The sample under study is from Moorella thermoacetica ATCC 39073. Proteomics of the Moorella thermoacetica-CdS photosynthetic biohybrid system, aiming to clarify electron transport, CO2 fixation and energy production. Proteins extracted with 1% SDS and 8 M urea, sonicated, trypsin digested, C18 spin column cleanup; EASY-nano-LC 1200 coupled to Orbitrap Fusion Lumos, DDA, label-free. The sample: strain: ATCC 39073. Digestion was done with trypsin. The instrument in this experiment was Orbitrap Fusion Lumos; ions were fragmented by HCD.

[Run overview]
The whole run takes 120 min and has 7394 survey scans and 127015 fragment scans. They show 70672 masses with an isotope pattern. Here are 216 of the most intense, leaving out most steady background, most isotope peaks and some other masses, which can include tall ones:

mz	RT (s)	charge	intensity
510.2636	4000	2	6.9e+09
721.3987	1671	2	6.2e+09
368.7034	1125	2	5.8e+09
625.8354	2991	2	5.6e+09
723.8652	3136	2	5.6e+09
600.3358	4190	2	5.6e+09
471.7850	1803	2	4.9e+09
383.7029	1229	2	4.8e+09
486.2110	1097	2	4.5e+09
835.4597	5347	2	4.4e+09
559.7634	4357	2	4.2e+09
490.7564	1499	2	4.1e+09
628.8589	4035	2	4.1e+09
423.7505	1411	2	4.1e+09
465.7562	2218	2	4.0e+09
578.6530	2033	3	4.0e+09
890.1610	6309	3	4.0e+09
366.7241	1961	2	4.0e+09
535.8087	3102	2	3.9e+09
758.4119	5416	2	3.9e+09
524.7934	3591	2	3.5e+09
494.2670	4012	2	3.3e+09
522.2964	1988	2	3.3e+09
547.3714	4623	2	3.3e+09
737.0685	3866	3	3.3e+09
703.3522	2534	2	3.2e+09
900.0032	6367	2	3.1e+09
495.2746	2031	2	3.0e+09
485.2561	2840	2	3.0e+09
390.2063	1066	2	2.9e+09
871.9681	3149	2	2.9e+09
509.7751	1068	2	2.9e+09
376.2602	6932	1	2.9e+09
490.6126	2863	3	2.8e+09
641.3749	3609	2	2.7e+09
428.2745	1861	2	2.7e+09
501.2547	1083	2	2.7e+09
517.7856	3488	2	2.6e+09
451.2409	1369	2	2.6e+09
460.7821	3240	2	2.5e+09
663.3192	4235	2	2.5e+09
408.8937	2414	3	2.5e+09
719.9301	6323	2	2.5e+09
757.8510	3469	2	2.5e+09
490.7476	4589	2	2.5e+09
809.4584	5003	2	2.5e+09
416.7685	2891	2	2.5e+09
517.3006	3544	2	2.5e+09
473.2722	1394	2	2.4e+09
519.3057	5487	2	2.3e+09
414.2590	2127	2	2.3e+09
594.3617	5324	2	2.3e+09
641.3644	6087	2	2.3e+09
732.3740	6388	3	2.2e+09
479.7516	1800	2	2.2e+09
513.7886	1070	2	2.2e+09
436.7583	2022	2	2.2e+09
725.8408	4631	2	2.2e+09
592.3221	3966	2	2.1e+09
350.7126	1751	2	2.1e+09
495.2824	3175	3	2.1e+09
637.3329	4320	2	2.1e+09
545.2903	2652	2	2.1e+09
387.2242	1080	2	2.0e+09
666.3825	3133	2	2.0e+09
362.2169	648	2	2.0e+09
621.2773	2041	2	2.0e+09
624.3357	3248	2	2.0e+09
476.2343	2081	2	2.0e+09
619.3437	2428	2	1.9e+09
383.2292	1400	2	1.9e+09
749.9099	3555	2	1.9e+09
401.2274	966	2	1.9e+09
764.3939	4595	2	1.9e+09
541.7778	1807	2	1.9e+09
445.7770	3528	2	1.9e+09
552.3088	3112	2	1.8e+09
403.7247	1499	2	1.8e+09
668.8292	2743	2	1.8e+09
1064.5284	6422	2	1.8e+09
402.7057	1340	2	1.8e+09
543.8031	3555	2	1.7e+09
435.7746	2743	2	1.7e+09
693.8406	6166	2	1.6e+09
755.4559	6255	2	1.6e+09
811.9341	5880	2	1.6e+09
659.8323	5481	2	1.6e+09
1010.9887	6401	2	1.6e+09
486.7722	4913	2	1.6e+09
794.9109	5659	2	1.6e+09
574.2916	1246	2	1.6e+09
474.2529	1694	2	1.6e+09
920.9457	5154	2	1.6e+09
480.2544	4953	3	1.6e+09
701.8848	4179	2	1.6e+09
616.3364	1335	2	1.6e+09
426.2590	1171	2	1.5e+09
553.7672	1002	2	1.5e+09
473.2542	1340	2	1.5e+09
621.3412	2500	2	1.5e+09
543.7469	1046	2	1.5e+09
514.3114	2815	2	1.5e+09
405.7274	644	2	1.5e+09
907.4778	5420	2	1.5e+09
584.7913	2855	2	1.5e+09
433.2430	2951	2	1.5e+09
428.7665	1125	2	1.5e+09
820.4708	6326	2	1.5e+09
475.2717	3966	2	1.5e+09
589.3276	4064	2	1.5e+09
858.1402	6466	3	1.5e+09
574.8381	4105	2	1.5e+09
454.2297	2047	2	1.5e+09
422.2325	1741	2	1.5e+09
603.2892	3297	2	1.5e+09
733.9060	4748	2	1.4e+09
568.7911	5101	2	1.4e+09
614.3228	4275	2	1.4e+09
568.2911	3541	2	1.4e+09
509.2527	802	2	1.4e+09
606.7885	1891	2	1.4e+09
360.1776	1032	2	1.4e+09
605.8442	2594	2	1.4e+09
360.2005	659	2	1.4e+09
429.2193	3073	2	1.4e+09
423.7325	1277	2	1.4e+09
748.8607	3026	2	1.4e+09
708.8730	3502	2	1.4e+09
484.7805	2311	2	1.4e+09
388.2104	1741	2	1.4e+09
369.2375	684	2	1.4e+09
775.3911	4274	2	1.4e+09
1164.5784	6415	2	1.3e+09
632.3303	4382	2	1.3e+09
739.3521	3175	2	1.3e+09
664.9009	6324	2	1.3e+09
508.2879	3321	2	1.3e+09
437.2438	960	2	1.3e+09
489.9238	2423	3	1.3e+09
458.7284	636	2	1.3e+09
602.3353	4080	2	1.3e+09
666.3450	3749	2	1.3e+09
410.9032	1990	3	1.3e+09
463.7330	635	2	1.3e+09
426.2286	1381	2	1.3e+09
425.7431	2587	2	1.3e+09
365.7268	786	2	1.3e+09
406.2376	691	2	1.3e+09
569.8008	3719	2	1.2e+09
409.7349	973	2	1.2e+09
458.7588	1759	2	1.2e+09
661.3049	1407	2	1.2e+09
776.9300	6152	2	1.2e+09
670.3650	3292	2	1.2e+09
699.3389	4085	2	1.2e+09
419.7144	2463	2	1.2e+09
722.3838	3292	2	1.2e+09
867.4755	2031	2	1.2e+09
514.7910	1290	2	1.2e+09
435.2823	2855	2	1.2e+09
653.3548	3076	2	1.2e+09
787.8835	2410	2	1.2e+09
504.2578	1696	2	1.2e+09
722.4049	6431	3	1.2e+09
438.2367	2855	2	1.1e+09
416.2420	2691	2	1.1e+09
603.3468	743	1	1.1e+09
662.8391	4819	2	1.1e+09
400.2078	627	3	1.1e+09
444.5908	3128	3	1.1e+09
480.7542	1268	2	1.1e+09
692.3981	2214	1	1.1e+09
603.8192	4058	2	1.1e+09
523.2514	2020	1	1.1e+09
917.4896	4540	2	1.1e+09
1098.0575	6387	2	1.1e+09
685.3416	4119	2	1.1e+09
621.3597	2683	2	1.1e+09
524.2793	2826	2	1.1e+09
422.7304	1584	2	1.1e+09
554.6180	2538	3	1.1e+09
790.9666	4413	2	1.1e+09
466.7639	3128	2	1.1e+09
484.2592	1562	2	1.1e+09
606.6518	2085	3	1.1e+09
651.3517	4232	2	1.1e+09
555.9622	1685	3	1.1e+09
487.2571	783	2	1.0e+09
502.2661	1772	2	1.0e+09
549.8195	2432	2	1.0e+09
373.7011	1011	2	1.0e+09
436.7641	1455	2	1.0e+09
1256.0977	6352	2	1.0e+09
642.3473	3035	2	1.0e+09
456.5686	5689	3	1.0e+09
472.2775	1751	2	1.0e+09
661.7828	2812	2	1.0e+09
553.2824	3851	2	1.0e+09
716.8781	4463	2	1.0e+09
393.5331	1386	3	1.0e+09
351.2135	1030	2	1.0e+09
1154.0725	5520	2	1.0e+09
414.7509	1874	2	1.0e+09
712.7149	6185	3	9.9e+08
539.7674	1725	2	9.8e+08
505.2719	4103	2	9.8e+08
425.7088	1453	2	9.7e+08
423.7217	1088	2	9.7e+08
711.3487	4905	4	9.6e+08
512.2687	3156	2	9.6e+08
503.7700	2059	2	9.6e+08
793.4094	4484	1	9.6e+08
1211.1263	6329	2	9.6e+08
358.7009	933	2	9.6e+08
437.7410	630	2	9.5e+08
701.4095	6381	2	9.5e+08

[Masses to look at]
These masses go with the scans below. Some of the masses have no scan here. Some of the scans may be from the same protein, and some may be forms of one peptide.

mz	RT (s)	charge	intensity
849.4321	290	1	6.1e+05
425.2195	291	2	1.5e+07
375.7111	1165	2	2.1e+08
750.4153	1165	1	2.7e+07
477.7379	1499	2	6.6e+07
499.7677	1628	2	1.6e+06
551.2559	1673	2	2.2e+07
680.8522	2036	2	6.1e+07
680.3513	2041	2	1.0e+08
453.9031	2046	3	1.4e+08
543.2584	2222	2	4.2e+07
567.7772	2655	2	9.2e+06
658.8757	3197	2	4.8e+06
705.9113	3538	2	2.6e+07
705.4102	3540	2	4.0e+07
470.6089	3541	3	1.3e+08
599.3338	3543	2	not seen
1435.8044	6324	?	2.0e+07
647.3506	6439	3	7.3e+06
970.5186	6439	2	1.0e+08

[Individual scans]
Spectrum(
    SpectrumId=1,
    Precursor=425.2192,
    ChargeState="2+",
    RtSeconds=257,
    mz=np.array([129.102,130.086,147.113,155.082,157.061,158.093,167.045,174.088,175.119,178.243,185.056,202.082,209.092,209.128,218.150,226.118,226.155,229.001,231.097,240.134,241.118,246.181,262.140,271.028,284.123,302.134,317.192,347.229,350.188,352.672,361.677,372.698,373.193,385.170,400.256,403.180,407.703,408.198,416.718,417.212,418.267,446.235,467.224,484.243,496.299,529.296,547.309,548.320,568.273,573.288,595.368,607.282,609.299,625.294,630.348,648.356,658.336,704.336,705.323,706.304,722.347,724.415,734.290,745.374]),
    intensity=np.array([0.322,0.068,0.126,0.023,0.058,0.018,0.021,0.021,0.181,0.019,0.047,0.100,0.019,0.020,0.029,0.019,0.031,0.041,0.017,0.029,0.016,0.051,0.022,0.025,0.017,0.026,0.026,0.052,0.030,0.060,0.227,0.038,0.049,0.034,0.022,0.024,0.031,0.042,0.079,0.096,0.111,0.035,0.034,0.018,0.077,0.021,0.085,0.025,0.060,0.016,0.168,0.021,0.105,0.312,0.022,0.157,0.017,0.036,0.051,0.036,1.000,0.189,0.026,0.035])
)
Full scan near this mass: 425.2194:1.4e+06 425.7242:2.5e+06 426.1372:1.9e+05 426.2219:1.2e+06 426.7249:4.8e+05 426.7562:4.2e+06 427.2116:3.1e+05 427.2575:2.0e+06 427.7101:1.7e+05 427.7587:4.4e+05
Fragment annotation: y(1) at 147.113; y(2) at 246.181; y(3) at 347.229; y(4) at 418.267; y(5) at 547.309; y(6) at 648.356; b(2) at 202.082; y(1)-18 at 129.102; y(1)-17 at 130.086; y(4)-18 at 400.256; y(5)-18 at 529.296; y(6)-18 at 630.348; y(7)-17 at 745.374; y(7)-18^2 at 372.698; y(7)-17^2 at 373.193; b(2)-17 at 185.056; a(2) at 174.088; TEA-18 internal at 284.123; TEA internal at 302.134; TEAT internal at 403.180
Rank 1: SNTEATVK
Probability correct: 0.99
Runners-up: none in contention
Further peaks fit a co-eluting peptide: KPGTYER (2+, m/z 425.72): y(1) at 175.119; b(2) at 226.155; y(3) at 467.224; y(4) at 568.273; y(5) at 625.294; y(6) at 722.347

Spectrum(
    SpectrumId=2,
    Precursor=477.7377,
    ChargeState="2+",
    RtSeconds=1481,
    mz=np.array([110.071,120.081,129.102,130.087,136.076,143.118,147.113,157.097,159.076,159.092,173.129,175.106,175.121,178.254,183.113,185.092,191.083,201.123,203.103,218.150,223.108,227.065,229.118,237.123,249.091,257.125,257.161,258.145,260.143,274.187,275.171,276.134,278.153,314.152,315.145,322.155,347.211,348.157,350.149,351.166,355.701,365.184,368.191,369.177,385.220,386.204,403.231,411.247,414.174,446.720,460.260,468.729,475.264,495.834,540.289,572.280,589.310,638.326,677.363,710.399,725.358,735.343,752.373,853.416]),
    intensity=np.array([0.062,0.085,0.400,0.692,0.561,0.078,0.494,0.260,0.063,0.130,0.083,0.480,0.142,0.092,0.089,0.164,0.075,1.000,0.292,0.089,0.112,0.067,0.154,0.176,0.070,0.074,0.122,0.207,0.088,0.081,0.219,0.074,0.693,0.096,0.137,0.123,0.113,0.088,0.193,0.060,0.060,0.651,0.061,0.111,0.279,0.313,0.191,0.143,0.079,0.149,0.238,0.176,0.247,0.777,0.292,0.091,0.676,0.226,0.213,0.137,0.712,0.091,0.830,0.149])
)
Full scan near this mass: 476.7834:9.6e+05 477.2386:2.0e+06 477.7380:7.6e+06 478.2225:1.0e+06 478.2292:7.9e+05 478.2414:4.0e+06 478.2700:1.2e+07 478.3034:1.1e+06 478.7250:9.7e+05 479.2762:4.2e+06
Fragment annotation: y(1) at 147.113; y(2) at 275.171; y(3) at 403.231; y(4) at 589.310; y(5) at 752.373; y(6) at 853.416; b(2) at 203.103; y(1)-18 at 129.102; y(1)-17 at 130.087; y(2)-18 at 257.161; y(2)-17 at 258.145; y(3)-18 at 385.220; y(3)-17 at 386.204; y(4)-17 at 572.280; y(5)-17 at 735.343; b(2)-18 at 185.092; b(3)-18 at 348.157; a(2) at 175.106; p-18^2 at 468.729; imm(Y) at 136.076; imm(W) at 159.092
Rank 1: TTYWQQK
Probability correct: 0.99
Runners-up: none in contention

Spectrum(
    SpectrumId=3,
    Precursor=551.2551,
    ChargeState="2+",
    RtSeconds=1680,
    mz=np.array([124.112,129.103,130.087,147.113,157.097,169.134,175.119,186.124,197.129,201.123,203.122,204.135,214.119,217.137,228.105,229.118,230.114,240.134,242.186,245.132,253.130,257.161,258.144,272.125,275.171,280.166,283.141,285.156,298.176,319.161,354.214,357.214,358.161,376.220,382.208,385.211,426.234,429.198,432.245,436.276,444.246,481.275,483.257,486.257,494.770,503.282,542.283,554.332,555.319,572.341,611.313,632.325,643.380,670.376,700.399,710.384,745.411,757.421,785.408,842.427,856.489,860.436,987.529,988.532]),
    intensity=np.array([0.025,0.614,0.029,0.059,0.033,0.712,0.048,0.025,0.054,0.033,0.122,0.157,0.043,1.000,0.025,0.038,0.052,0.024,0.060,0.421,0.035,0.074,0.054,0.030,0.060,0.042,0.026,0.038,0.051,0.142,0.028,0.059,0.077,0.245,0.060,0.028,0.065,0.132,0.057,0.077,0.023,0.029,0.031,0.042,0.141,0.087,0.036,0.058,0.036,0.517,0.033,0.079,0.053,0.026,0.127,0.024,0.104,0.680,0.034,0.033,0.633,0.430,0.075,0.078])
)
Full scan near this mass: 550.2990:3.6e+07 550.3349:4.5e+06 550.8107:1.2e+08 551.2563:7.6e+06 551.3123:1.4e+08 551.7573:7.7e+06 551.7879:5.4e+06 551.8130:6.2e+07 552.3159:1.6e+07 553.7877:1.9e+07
Fragment annotation: y(1) at 147.113; y(2) at 275.171; y(1)-18 at 129.103; y(1)-17 at 130.087; y(2)-18 at 257.161; y(2)-17 at 258.144
Rank 1: M[+15.9949]TTYWQQK
Probability correct: 0.90
Runners-up: none in contention
Further peaks fit a co-eluting peptide: IMVGGAPVTQK (2+, m/z 550.81): b(2) at 245.132; y(3) at 376.220; y(5) at 572.341; y(6) at 643.380; y(7) at 700.399; y(8) at 757.421; y(9) at 856.489; y(10) at 987.529

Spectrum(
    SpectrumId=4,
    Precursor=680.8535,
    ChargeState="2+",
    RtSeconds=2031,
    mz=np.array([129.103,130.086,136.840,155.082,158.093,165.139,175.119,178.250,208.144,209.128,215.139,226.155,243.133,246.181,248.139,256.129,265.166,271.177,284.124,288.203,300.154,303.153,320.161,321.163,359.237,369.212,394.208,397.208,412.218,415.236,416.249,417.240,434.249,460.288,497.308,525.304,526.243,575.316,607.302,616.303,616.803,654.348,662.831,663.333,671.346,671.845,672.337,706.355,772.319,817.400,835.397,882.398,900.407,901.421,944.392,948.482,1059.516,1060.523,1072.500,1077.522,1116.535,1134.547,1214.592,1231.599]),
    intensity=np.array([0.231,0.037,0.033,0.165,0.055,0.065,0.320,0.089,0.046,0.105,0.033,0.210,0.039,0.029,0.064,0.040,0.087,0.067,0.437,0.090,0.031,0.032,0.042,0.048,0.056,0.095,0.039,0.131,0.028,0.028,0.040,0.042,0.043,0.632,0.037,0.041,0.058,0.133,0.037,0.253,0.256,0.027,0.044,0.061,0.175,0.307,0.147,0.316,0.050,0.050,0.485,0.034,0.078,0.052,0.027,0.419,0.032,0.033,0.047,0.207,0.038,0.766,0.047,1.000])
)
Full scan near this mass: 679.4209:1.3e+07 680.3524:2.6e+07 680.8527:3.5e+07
Fragment annotation: y(1) at 175.119; y(2) at 288.203; y(3) at 359.237; y(4) at 460.288; y(5) at 575.316; y(6) at 706.355; y(7) at 835.397; y(8) at 948.482; y(9) at 1077.522; y(10) at 1134.547; y(11) at 1231.599; y(11)^2 at 616.303; b(2) at 226.155; b(4) at 412.218; b(5) at 525.304; b(6) at 654.348; b(8) at 900.407; b(10) at 1072.500; y(1)-17 at 158.093; y(2)-17 at 271.177; y(9)-18 at 1059.516; y(10)-18 at 1116.535; y(11)-18^2 at 607.302; b(2)-18 at 208.144; b(2)-17 at 209.128; b(3)-18 at 265.166; b(4)-18 at 394.208; b(8)-18 at 882.398; a(5) at 497.308; p-18^2 at 671.346; PG internal at 155.082; EI-28 internal at 215.139; EI internal at 243.133; PGE internal at 284.124; GEI internal at 300.154; PGEI internal at 397.208; y(11)^2+i at 616.803; p-18^2+i at 671.845; y(9)-18+i at 1060.523
Rank 1: KPGEIEMDTAIR picked at isotope +1
Probability correct: 0.99
Runners-up: none in contention

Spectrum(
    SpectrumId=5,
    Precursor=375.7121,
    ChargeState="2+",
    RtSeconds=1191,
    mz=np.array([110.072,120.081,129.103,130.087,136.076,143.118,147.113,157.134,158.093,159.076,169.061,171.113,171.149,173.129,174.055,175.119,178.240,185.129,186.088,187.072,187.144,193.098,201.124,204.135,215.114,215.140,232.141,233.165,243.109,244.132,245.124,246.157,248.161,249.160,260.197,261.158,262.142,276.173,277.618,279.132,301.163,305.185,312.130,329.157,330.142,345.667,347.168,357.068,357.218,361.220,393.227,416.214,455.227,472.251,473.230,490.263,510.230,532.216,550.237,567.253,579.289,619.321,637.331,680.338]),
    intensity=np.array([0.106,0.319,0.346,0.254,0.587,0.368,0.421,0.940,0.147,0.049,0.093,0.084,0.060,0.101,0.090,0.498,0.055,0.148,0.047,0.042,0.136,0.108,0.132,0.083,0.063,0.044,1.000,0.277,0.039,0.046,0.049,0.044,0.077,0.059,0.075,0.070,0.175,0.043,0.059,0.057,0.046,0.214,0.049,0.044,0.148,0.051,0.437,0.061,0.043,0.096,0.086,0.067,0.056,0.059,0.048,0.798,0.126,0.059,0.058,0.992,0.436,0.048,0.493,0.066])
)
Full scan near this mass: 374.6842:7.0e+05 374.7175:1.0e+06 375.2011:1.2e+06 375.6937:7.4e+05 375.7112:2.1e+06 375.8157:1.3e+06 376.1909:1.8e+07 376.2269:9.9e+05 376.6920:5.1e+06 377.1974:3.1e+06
Fragment annotation: y(1) at 147.113; y(2) at 248.161; y(3) at 305.185; y(5) at 490.263; y(6) at 637.331; b(2) at 261.158; y(1)-18 at 129.103; y(1)-17 at 130.087; y(4)-17 at 416.214; y(5)-18 at 472.251; y(6)-18 at 619.321; a(2) at 233.165; GQG internal at 243.109; imm(F) at 120.081
Rank 1: LFGQGTK
Probability correct: 0.90
Runners-up: none in contention

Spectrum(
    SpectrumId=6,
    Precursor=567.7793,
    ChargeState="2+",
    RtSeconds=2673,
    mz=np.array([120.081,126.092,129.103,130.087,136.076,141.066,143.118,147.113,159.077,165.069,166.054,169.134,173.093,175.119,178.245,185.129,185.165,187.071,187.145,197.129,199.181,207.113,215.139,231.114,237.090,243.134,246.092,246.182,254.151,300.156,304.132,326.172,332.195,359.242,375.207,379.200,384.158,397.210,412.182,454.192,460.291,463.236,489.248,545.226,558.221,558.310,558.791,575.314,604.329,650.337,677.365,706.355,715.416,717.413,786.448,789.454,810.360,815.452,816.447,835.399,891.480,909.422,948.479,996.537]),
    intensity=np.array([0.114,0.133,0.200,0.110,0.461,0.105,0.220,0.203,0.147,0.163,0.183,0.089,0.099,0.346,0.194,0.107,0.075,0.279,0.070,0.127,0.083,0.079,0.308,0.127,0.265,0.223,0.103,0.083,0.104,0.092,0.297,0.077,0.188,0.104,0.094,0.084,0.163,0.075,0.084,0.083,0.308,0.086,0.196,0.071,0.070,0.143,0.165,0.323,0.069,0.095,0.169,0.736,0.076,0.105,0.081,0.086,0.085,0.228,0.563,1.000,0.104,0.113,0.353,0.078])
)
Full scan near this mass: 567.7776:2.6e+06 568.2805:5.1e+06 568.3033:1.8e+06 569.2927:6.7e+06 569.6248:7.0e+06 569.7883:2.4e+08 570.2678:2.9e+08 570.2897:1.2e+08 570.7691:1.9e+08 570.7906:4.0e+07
Fragment annotation: y(1) at 175.119; y(3) at 359.242; y(4) at 460.291; y(5) at 575.314; y(6) at 706.355; y(7) at 835.399; y(8) at 948.479; b(2) at 187.071; b(3) at 300.156; a(2) at 159.077
Rank 1: GEIEMDTAIR
Probability correct: 0.99
Runners-up: none in contention

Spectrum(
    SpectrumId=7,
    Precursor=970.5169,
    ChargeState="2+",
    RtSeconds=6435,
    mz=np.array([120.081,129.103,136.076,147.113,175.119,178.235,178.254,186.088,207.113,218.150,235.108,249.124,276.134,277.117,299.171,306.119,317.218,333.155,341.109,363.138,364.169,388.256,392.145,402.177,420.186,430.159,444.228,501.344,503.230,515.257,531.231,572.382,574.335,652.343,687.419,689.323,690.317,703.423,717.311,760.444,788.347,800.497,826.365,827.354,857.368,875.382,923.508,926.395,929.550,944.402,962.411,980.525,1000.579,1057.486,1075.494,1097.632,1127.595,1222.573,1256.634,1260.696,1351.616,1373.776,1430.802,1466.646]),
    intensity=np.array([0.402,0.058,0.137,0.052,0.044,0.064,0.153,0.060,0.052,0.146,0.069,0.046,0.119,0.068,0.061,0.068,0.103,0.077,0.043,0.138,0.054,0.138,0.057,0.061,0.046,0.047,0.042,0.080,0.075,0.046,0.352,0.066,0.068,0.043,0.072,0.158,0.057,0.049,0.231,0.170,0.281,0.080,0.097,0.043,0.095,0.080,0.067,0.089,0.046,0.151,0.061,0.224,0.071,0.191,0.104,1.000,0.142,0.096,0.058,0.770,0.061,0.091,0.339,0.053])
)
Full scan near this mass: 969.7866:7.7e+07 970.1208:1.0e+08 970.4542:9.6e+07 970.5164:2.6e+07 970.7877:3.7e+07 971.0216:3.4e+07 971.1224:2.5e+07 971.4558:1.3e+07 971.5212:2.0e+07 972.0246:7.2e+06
Fragment annotation: y(1) at 175.119; y(5) at 574.335; y(6) at 687.419; y(7) at 800.497; y(8) at 929.550; y(9) at 1000.579; y(10) at 1097.632; y(11) at 1260.696; y(12) at 1373.776; y(13) at 1430.802; b(2) at 235.108; b(3)-18 at 364.169; a(2) at 207.113; QG internal at 186.088; FQ internal at 276.134; QGI internal at 299.171; FQG internal at 333.155; SFQG internal at 420.186; imm(F) at 120.081; imm(Y) at 136.076
Rank 1: FSFQGIYPAEIIANTLR
Probability correct: 0.99
Runners-up: none in contention

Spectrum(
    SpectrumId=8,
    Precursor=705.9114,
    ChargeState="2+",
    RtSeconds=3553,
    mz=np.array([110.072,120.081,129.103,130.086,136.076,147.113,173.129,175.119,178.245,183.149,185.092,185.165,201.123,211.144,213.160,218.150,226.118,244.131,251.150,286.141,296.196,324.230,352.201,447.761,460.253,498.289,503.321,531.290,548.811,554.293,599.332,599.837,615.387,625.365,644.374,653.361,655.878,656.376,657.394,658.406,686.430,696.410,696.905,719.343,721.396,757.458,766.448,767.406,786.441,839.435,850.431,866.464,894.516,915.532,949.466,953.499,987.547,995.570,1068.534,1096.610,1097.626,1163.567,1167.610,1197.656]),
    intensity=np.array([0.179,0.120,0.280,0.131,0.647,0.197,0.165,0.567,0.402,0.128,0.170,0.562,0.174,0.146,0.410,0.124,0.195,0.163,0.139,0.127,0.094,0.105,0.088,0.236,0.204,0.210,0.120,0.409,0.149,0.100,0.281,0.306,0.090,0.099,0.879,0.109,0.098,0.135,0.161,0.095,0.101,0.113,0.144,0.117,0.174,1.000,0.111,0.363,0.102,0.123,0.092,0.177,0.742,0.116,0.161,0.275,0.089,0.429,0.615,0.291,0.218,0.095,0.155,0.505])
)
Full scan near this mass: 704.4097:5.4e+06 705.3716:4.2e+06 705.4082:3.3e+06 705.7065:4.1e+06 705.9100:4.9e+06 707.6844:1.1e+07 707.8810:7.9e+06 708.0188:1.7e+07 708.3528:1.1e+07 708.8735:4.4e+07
Fragment annotation: y(1) at 175.119; y(4) at 460.253; y(5) at 531.290; y(6) at 644.374; y(7) at 757.458; y(8) at 894.516; y(8)^2 at 447.761; y(9) at 995.570; y(9)^2 at 498.289; y(10) at 1096.610; y(10)^2 at 548.811; y(11) at 1197.656; y(11)^2 at 599.332; y(12)^2 at 655.878; b(2) at 213.160; b(6) at 653.361; b(7) at 766.448; b(3)-18 at 296.196; a(2) at 185.165; a(6) at 625.365; p-18^2 at 696.410; p-17^2 at 696.905; HL internal at 251.150; GLD internal at 286.141; THL internal at 352.201; imm(H) at 110.072; y(11)^2+i at 599.837; y(12)^2+i at 656.376
Rank 1: VLTTTHLLAGLDR picked at isotope +1
Probability correct: 0.99
Runners-up: none in contention

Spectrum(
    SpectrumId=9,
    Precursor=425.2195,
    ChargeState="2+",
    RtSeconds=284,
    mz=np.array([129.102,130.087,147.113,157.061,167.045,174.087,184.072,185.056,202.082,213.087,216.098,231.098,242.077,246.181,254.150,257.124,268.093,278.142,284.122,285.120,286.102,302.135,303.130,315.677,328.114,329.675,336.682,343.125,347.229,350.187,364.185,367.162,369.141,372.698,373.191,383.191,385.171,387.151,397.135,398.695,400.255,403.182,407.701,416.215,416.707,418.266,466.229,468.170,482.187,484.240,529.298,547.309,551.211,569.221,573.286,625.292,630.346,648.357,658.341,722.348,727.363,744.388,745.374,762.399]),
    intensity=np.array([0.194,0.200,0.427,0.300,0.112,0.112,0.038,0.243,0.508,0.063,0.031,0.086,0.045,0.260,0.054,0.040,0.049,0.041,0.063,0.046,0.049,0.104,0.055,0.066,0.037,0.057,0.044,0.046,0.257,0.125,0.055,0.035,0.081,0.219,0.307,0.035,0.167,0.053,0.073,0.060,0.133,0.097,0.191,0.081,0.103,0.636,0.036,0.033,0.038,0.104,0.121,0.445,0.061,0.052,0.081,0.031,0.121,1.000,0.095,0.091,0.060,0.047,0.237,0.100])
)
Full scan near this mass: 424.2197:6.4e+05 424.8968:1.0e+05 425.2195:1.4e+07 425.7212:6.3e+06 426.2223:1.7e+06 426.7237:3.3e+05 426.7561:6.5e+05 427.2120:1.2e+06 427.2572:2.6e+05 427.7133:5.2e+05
The same precursor as scan 1 and at about the same time. The peaks in common include scan 1's b(2), y(1), y(2), y(3), y(4), y(5) and y(6).
Fragment annotation: y(1) at 147.113; y(2) at 246.181; y(3) at 347.229; y(4) at 418.266; y(5) at 547.309; y(6) at 648.357; y(7) at 762.399; b(2) at 202.082; b(3) at 303.130; y(1)-18 at 129.102; y(1)-17 at 130.087; y(4)-18 at 400.255; y(5)-18 at 529.298; y(6)-18 at 630.346; y(6)-18^2 at 315.677; y(7)-18 at 744.388; y(7)-17 at 745.374; y(7)-18^2 at 372.698; y(7)-17^2 at 373.191; b(2)-18 at 184.072; b(2)-17 at 185.056; b(3)-18 at 285.120; b(3)-17 at 286.102; a(2) at 174.087; p-18^2 at 416.215; p-17^2 at 416.707; TE-18 internal at 213.087; NT internal at 216.098; TE internal at 231.098; TEA-18 internal at 284.122; TEA internal at 302.135; TEAT internal at 403.182
Rank 1: SNTEATVK
Probability correct: 0.99
Runners-up: none in contention

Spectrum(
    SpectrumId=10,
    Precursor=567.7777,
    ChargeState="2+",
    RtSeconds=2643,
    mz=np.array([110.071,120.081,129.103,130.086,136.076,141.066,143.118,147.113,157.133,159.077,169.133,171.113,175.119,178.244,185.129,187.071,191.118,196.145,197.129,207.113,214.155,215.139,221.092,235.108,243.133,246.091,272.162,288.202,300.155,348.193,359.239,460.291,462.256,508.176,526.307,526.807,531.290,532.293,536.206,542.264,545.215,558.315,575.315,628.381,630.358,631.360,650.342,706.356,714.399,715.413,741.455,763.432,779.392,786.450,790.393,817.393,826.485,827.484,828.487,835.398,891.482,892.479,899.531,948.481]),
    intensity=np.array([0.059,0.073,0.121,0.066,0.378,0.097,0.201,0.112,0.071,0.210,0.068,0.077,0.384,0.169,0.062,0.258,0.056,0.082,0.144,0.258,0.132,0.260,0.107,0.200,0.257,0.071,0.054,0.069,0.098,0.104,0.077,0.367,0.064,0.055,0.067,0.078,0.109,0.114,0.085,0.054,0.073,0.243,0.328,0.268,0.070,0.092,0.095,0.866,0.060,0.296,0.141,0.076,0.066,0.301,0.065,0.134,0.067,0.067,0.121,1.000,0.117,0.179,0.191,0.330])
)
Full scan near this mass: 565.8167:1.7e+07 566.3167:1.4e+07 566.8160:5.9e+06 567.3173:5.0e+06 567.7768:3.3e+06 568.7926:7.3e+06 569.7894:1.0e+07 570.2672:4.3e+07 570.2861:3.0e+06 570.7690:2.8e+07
Same precursor as scan 6 and at about the same time. Shared peaks include that scan's b(3), y(1), y(3), y(4), y(5), y(6), y(7) and y(8).
Fragment annotation: y(1) at 175.119; y(2) at 288.202; y(3) at 359.239; y(4) at 460.291; y(5) at 575.315; y(6) at 706.356; y(7) at 835.398; y(8) at 948.481; b(2) at 187.071; b(3) at 300.155; y(7)-18 at 817.393; a(2) at 159.077; a(3) at 272.162
Rank 1: GEIEMDTAIR
Probability correct: 0.99
Runners-up: none in contention

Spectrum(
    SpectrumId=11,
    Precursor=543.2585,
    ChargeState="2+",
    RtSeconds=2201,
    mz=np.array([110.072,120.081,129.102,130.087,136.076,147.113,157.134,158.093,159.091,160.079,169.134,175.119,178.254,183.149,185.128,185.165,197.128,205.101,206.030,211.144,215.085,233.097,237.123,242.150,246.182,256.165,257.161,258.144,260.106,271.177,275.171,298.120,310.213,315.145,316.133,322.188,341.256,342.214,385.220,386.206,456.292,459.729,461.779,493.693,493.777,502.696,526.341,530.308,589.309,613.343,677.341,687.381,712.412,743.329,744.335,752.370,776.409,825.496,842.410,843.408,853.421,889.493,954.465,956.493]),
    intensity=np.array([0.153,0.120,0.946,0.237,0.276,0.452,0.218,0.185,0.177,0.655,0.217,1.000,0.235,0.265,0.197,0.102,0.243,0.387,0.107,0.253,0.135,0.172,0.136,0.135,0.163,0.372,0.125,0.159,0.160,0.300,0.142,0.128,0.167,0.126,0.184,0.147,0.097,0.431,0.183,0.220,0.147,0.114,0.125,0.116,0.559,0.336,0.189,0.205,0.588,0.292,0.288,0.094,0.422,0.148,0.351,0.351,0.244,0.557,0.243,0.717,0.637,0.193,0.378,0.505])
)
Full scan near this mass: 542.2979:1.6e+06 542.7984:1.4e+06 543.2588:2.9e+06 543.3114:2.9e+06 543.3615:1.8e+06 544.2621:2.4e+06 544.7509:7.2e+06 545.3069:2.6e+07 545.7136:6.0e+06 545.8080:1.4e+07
Relative to scan 2, the neutral mass is about 131.04 Da heavier. The peaks in common include scan 2's y(1), y(2), y(4), y(5) and y(6).
Fragment annotation: y(1) at 147.113; y(2) at 275.171; y(4) at 589.309; y(5) at 752.370; y(6) at 853.421; y(7) at 954.465; b(2) at 233.097; y(1)-18 at 129.102; y(1)-17 at 130.087; y(2)-18 at 257.161; y(2)-17 at 258.144; y(3)-18 at 385.220; y(3)-17 at 386.206; b(2)-18 at 215.085; b(3)-18 at 316.133; a(2) at 205.101; imm(Y) at 136.076; imm(W) at 159.091
Rank 1: MTTYWQQK
Probability correct: 0.99
Runners-up: none in contention

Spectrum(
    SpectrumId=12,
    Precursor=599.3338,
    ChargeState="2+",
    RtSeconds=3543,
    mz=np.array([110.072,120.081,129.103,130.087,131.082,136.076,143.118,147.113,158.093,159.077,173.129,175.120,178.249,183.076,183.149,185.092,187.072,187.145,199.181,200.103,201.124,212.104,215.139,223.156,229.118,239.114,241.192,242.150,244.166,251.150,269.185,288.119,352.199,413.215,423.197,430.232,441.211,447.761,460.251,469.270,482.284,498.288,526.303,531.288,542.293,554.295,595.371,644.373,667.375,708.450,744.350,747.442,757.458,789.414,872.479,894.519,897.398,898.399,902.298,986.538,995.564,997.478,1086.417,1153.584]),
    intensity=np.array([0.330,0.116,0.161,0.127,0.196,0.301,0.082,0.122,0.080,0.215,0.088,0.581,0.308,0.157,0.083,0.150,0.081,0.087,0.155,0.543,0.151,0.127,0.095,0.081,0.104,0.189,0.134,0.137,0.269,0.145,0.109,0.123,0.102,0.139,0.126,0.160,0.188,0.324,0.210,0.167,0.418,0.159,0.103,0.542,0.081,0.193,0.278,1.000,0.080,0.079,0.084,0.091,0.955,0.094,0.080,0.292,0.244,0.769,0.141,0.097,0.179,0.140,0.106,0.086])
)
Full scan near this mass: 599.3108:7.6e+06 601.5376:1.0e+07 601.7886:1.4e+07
Fragment annotation: y(1) at 175.120; y(4) at 460.251; y(5) at 531.288; y(6) at 644.373; y(7) at 757.458; y(8) at 894.519; y(8)^2 at 447.761; y(9) at 995.564; y(9)^2 at 498.288; b(4) at 441.211; b(5) at 554.295; b(6) at 667.375; y(1)-17 at 158.093; b(2)-18 at 185.092; b(4)-18 at 423.197; a(4) at 413.215; a(5) at 526.303; LD-28 internal at 201.124; HL-28 internal at 223.156; LD internal at 229.118; TH internal at 239.114; LAG internal at 242.150; HL internal at 251.150; THL internal at 352.199; imm(H) at 110.072
Rank 1: TTTHLLAGLDR
Probability correct: 0.99
Runners-up: none in contention

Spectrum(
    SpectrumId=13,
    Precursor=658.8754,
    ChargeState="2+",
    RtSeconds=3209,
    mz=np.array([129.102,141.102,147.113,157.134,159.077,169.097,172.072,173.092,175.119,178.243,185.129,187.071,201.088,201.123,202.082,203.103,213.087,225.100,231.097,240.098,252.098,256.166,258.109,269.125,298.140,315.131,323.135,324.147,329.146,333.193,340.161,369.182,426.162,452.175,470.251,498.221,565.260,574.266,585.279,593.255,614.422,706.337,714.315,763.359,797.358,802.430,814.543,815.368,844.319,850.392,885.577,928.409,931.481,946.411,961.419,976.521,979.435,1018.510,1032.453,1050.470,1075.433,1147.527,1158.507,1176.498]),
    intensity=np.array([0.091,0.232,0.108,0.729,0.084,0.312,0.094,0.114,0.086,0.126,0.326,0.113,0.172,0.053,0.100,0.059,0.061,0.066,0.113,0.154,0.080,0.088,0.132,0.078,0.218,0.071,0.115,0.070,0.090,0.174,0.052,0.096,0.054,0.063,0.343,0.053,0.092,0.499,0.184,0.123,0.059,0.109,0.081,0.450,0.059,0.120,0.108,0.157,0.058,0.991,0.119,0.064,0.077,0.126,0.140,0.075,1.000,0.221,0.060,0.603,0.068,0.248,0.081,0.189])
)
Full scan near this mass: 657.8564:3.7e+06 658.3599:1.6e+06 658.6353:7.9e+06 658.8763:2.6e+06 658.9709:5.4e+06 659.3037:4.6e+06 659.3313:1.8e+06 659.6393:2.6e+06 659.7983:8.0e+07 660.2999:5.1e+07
Fragment annotation: y(1) at 147.113; y(5) at 614.422; y(7) at 814.543; y(8) at 885.577; b(2) at 202.082; y(1)-18 at 129.102
Rank 1: SNTEATVK[+42.0106]LALK
Probability correct: 0.40
Runners-up: anything else, 0.60

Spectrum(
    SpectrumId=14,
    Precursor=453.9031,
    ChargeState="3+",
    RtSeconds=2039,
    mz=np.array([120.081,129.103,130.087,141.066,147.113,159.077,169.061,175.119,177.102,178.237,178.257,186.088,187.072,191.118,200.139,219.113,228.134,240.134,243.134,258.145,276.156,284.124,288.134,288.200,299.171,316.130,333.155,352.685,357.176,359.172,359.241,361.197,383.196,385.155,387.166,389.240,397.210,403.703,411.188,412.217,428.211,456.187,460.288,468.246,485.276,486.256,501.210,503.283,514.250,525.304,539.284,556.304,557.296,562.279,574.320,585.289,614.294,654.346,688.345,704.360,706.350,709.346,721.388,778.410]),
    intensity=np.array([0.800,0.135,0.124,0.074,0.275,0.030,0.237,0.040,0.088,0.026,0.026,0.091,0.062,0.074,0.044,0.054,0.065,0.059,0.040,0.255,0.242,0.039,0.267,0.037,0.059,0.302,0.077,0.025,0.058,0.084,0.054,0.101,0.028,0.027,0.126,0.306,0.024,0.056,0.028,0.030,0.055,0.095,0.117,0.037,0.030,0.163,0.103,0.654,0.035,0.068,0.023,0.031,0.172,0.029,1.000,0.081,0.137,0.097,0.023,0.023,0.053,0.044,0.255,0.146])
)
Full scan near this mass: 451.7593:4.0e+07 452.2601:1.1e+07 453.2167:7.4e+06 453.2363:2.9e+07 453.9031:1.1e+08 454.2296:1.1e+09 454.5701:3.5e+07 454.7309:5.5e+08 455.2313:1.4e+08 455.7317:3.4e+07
Relative to scan 6, this peptide measures about 225.14 Da heavier. The peaks in common include that scan's y(1), y(3), y(4) and y(6). Shifted by that mass: that scan's b(2) to 412.217 (b(4) here), b(3) to 525.304 (b(5) here).
Fragment annotation: y(1) at 175.119; y(2) at 288.200; y(3) at 359.241; y(4) at 460.288; y(6) at 706.350; b(4) at 412.217; b(5) at 525.304; b(6) at 654.346; y(6)-18 at 688.345
Rank 1: KPGEIEMDTAIR
Probability correct: 0.90
Runners-up: none in contention
Further peaks fit a co-eluting peptide: EGFANLEK (2+, m/z 454.23): y(1) at 147.113; b(2) at 187.072; y(2) at 276.156; y(3) at 389.240; y(4) at 503.283; y(5) at 574.320; y(6) at 721.388; y(7) at 778.410

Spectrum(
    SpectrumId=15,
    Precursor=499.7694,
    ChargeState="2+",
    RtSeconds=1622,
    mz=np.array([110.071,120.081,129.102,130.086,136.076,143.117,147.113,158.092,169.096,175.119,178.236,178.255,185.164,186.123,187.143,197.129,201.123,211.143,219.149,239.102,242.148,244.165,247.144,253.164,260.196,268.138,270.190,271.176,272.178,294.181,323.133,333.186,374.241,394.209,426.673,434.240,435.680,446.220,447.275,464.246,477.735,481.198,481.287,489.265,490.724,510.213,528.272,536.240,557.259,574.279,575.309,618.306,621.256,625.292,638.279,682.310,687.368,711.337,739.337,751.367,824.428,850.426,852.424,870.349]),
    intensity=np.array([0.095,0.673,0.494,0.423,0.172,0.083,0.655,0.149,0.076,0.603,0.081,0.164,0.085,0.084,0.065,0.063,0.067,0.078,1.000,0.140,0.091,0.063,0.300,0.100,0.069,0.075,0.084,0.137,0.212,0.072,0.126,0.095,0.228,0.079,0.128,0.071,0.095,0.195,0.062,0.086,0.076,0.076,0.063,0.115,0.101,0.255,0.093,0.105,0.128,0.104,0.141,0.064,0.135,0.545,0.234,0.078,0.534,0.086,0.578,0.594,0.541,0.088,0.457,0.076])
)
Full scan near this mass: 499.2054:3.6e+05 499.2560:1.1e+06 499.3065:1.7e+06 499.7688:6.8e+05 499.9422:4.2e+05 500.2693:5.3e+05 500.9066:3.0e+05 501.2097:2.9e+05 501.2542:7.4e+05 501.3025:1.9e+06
Fragment annotation: y(1) at 147.113; y(2) at 260.196; y(4) at 374.241; y(5) at 489.265; y(6) at 618.306; b(2) at 268.138; b(5) at 625.292; b(6) at 682.310; b(7) at 739.337; b(8) at 852.424; y(1)-18 at 129.102; y(1)-17 at 130.086; a(7) at 711.337; a(8) at 824.428
Rank 1: [-17.0265]-QRLEDGGIK
Probability correct: 0.99
Runners-up: none in contention

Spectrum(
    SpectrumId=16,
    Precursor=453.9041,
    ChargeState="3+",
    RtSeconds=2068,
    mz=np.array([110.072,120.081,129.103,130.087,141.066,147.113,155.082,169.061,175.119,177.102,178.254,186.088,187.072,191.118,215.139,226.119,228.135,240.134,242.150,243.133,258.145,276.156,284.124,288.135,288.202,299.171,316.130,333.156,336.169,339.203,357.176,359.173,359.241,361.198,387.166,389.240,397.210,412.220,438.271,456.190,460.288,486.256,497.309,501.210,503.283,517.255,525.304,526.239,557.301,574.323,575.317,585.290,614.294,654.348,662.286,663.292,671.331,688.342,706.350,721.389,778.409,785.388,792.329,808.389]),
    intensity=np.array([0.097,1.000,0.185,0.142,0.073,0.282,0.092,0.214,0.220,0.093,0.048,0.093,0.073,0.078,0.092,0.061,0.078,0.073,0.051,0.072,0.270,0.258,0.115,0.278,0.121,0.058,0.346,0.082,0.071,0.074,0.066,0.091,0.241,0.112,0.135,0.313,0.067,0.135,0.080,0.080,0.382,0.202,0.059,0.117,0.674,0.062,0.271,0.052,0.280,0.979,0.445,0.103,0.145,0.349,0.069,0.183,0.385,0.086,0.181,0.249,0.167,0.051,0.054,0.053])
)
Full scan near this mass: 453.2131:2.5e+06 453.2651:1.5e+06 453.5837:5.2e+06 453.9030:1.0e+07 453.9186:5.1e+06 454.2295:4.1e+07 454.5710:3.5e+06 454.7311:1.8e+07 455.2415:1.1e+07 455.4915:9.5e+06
Same precursor as scan 14 and at about the same time. Recurring here: scan 14's b(4), b(5), b(6), y(1), y(2), y(3), y(4) and y(6).
Fragment annotation: y(1) at 175.119; y(2) at 288.202; y(3) at 359.241; y(4) at 460.288; y(5) at 575.317; y(6) at 706.350; b(4) at 412.220; b(5) at 525.304; b(6) at 654.348; b(7) at 785.388; y(5)-18 at 557.301; y(6)-18 at 688.342; a(5) at 497.309; PGE internal at 284.124; PGEI internal at 397.210
Rank 1: KPGEIEMDTAIR
Probability correct: 0.99
Runners-up: none in contention
Further peaks fit a co-eluting peptide: EGFANLEK (2+, m/z 454.23): y(1) at 147.113; b(2) at 187.072; y(2) at 276.156; y(3) at 389.240; y(4) at 503.283; y(5) at 574.323; y(6) at 721.389; y(7) at 778.409

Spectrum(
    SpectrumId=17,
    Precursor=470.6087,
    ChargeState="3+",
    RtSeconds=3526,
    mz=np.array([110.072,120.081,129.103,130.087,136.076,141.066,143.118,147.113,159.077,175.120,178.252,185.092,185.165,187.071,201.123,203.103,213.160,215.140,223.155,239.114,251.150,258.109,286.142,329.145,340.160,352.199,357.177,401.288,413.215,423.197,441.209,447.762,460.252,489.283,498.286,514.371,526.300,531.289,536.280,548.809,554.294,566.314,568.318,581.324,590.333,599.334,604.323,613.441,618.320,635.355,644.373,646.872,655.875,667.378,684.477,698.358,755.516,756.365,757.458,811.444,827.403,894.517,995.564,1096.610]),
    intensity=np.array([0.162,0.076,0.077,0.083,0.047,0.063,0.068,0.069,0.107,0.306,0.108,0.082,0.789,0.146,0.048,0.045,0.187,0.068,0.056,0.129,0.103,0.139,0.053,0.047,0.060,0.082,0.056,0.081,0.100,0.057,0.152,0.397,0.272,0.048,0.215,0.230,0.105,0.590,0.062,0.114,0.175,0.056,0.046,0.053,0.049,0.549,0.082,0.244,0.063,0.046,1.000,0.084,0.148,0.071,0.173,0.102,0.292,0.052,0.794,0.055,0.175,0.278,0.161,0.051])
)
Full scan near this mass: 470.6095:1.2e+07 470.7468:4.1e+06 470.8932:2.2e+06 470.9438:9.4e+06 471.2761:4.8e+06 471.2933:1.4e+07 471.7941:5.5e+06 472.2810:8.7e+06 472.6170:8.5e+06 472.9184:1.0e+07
Relative to scan 12, this peptide measures about 212.15 Da heavier. Shared peaks include scan 12's y(4), y(5), y(6), y(7), y(8), y(8)^2, y(9) and y(9)^2.
Fragment annotation: y(1) at 175.120; y(4) at 460.252; y(5) at 531.289; y(6) at 644.373; y(7) at 757.458; y(8) at 894.517; y(8)^2 at 447.762; y(9) at 995.564; y(9)^2 at 498.286; y(10) at 1096.610; y(10)^2 at 548.809; y(11)^2 at 599.334; y(12)^2 at 655.875; b(2) at 213.160; y(9)-18^2 at 489.283; y(11)-18^2 at 590.333; y(12)-18^2 at 646.872; b(6)-18 at 635.355; a(2) at 185.165; TT-18 internal at 185.092; TT internal at 203.103; LT internal at 215.140; HL-28 internal at 223.155; TH internal at 239.114; HL internal at 251.150; GLD internal at 286.142; TTH internal at 340.160; THL internal at 352.199; AGLD internal at 357.177; TTTH internal at 441.209; imm(H) at 110.072
Rank 1: VLTTTHLLAGLDR
Probability correct: 0.99
Runners-up: none in contention
Further peaks fit a co-eluting peptide: GEAAVLLLR (2+, m/z 471.29): b(2) at 187.071; b(3) at 258.109; b(4) at 329.145; y(3) at 401.288; y(4) at 514.371; y(5) at 613.441; y(6) at 684.477; y(7) at 755.516

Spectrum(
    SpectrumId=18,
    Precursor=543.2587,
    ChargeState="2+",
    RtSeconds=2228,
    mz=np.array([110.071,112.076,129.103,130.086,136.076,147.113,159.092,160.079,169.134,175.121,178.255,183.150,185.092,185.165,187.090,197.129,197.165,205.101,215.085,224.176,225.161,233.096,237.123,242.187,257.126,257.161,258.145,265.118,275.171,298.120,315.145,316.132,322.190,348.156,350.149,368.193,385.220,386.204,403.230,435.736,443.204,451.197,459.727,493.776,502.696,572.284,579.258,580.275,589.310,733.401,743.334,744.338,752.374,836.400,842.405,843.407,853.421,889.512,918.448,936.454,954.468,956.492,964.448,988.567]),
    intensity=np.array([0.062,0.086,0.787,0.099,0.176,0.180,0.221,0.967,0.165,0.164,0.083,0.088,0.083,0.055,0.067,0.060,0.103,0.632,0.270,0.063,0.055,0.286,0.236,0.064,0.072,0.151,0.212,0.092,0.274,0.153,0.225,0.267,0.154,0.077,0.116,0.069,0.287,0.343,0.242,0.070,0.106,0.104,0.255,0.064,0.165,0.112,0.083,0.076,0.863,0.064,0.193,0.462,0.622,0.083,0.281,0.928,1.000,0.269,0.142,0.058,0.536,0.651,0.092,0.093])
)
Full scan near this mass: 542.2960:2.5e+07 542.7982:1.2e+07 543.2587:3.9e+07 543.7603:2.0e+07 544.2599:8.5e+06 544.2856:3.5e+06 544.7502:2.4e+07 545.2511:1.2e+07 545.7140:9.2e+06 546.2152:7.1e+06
Same precursor as scan 11 and at about the same time. The peaks in common include scan 11's b(2), y(1), y(2), y(4), y(5), y(6) and y(7).
Fragment annotation: y(1) at 147.113; y(2) at 275.171; y(3) at 403.230; y(4) at 589.310; y(5) at 752.374; y(6) at 853.421; y(7) at 954.468; b(2) at 233.096; y(1)-18 at 129.103; y(1)-17 at 130.086; y(2)-18 at 257.161; y(2)-17 at 258.145; y(3)-18 at 385.220; y(3)-17 at 386.204; y(4)-17 at 572.284; y(6)-17 at 836.400; y(7)-18 at 936.454; b(2)-18 at 215.085; b(3)-18 at 316.132; a(2) at 205.101; TY-28 internal at 237.123; QQ internal at 257.126; TY internal at 265.118; WQ internal at 315.145; YW internal at 350.149; WQQ internal at 443.204; TYW internal at 451.197; TYWQ internal at 579.258; imm(Y) at 136.076; imm(W) at 159.092
Rank 1: MTTYWQQK
Probability correct: 0.99
Runners-up: none in contention

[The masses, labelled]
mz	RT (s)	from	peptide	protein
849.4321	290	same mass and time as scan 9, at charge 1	SNTEATVK	Pyruvate kinase C-terminal domain-containing protein (Q2RFJ3)
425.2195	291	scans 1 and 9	SNTEATVK	Pyruvate kinase C-terminal domain-containing protein (Q2RFJ3)
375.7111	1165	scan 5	LFGQGTK	Pyruvate kinase C-terminal domain-containing protein (Q2RFJ3)
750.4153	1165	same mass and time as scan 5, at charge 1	LFGQGTK	Pyruvate kinase C-terminal domain-containing protein (Q2RFJ3)
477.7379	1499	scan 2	TTYWQQK	Pyruvate kinase C-terminal domain-containing protein (Q2RFJ3)
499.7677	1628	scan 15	[-17.0265]-QRLEDGGIK	Pyruvate kinase C-terminal domain-containing protein (Q2RFJ3)
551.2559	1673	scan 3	M[+15.9949]TTYWQQK	Pyruvate kinase C-terminal domain-containing protein (Q2RFJ3)
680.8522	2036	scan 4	KPGEIEMDTAIR picked at isotope +1	Pyruvate kinase C-terminal domain-containing protein (Q2RFJ3)
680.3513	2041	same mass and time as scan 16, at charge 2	KPGEIEMDTAIR	Pyruvate kinase C-terminal domain-containing protein (Q2RFJ3)
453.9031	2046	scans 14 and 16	KPGEIEMDTAIR	Pyruvate kinase C-terminal domain-containing protein (Q2RFJ3)
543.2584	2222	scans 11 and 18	MTTYWQQK	Pyruvate kinase C-terminal domain-containing protein (Q2RFJ3)
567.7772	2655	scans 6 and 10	GEIEMDTAIR	Pyruvate kinase C-terminal domain-containing protein (Q2RFJ3)
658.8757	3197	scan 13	SNTEATVK[+42.0106]LALK (only a guess)	Pyruvate kinase C-terminal domain-containing protein (Q2RFJ3), if the peptide is right
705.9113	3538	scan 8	VLTTTHLLAGLDR picked at isotope +1	Pyruvate kinase C-terminal domain-containing protein (Q2RFJ3)
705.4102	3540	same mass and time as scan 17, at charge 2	VLTTTHLLAGLDR	Pyruvate kinase C-terminal domain-containing protein (Q2RFJ3)
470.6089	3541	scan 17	VLTTTHLLAGLDR	Pyruvate kinase C-terminal domain-containing protein (Q2RFJ3)
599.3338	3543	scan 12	TTTHLLAGLDR	Pyruvate kinase C-terminal domain-containing protein (Q2RFJ3)
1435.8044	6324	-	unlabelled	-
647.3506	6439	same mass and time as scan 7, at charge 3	FSFQGIYPAEIIANTLR	Pyruvate kinase C-terminal domain-containing protein (Q2RFJ3)
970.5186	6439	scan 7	FSFQGIYPAEIIANTLR	Pyruvate kinase C-terminal domain-containing protein (Q2RFJ3)

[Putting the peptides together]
- Scans 1, 2, 3, 4, 5, 6, 7, 8, 9, 10, 11, 12, 14, 15, 16, 17 and 18: 10 peptides of Pyruvate kinase C-terminal domain-containing protein (Moth_2514, Q2RFJ3). These scans cover residues 1-8, 11-18, 64-97 and 101-124 of its 184 residues. Scan 13 may belong here too.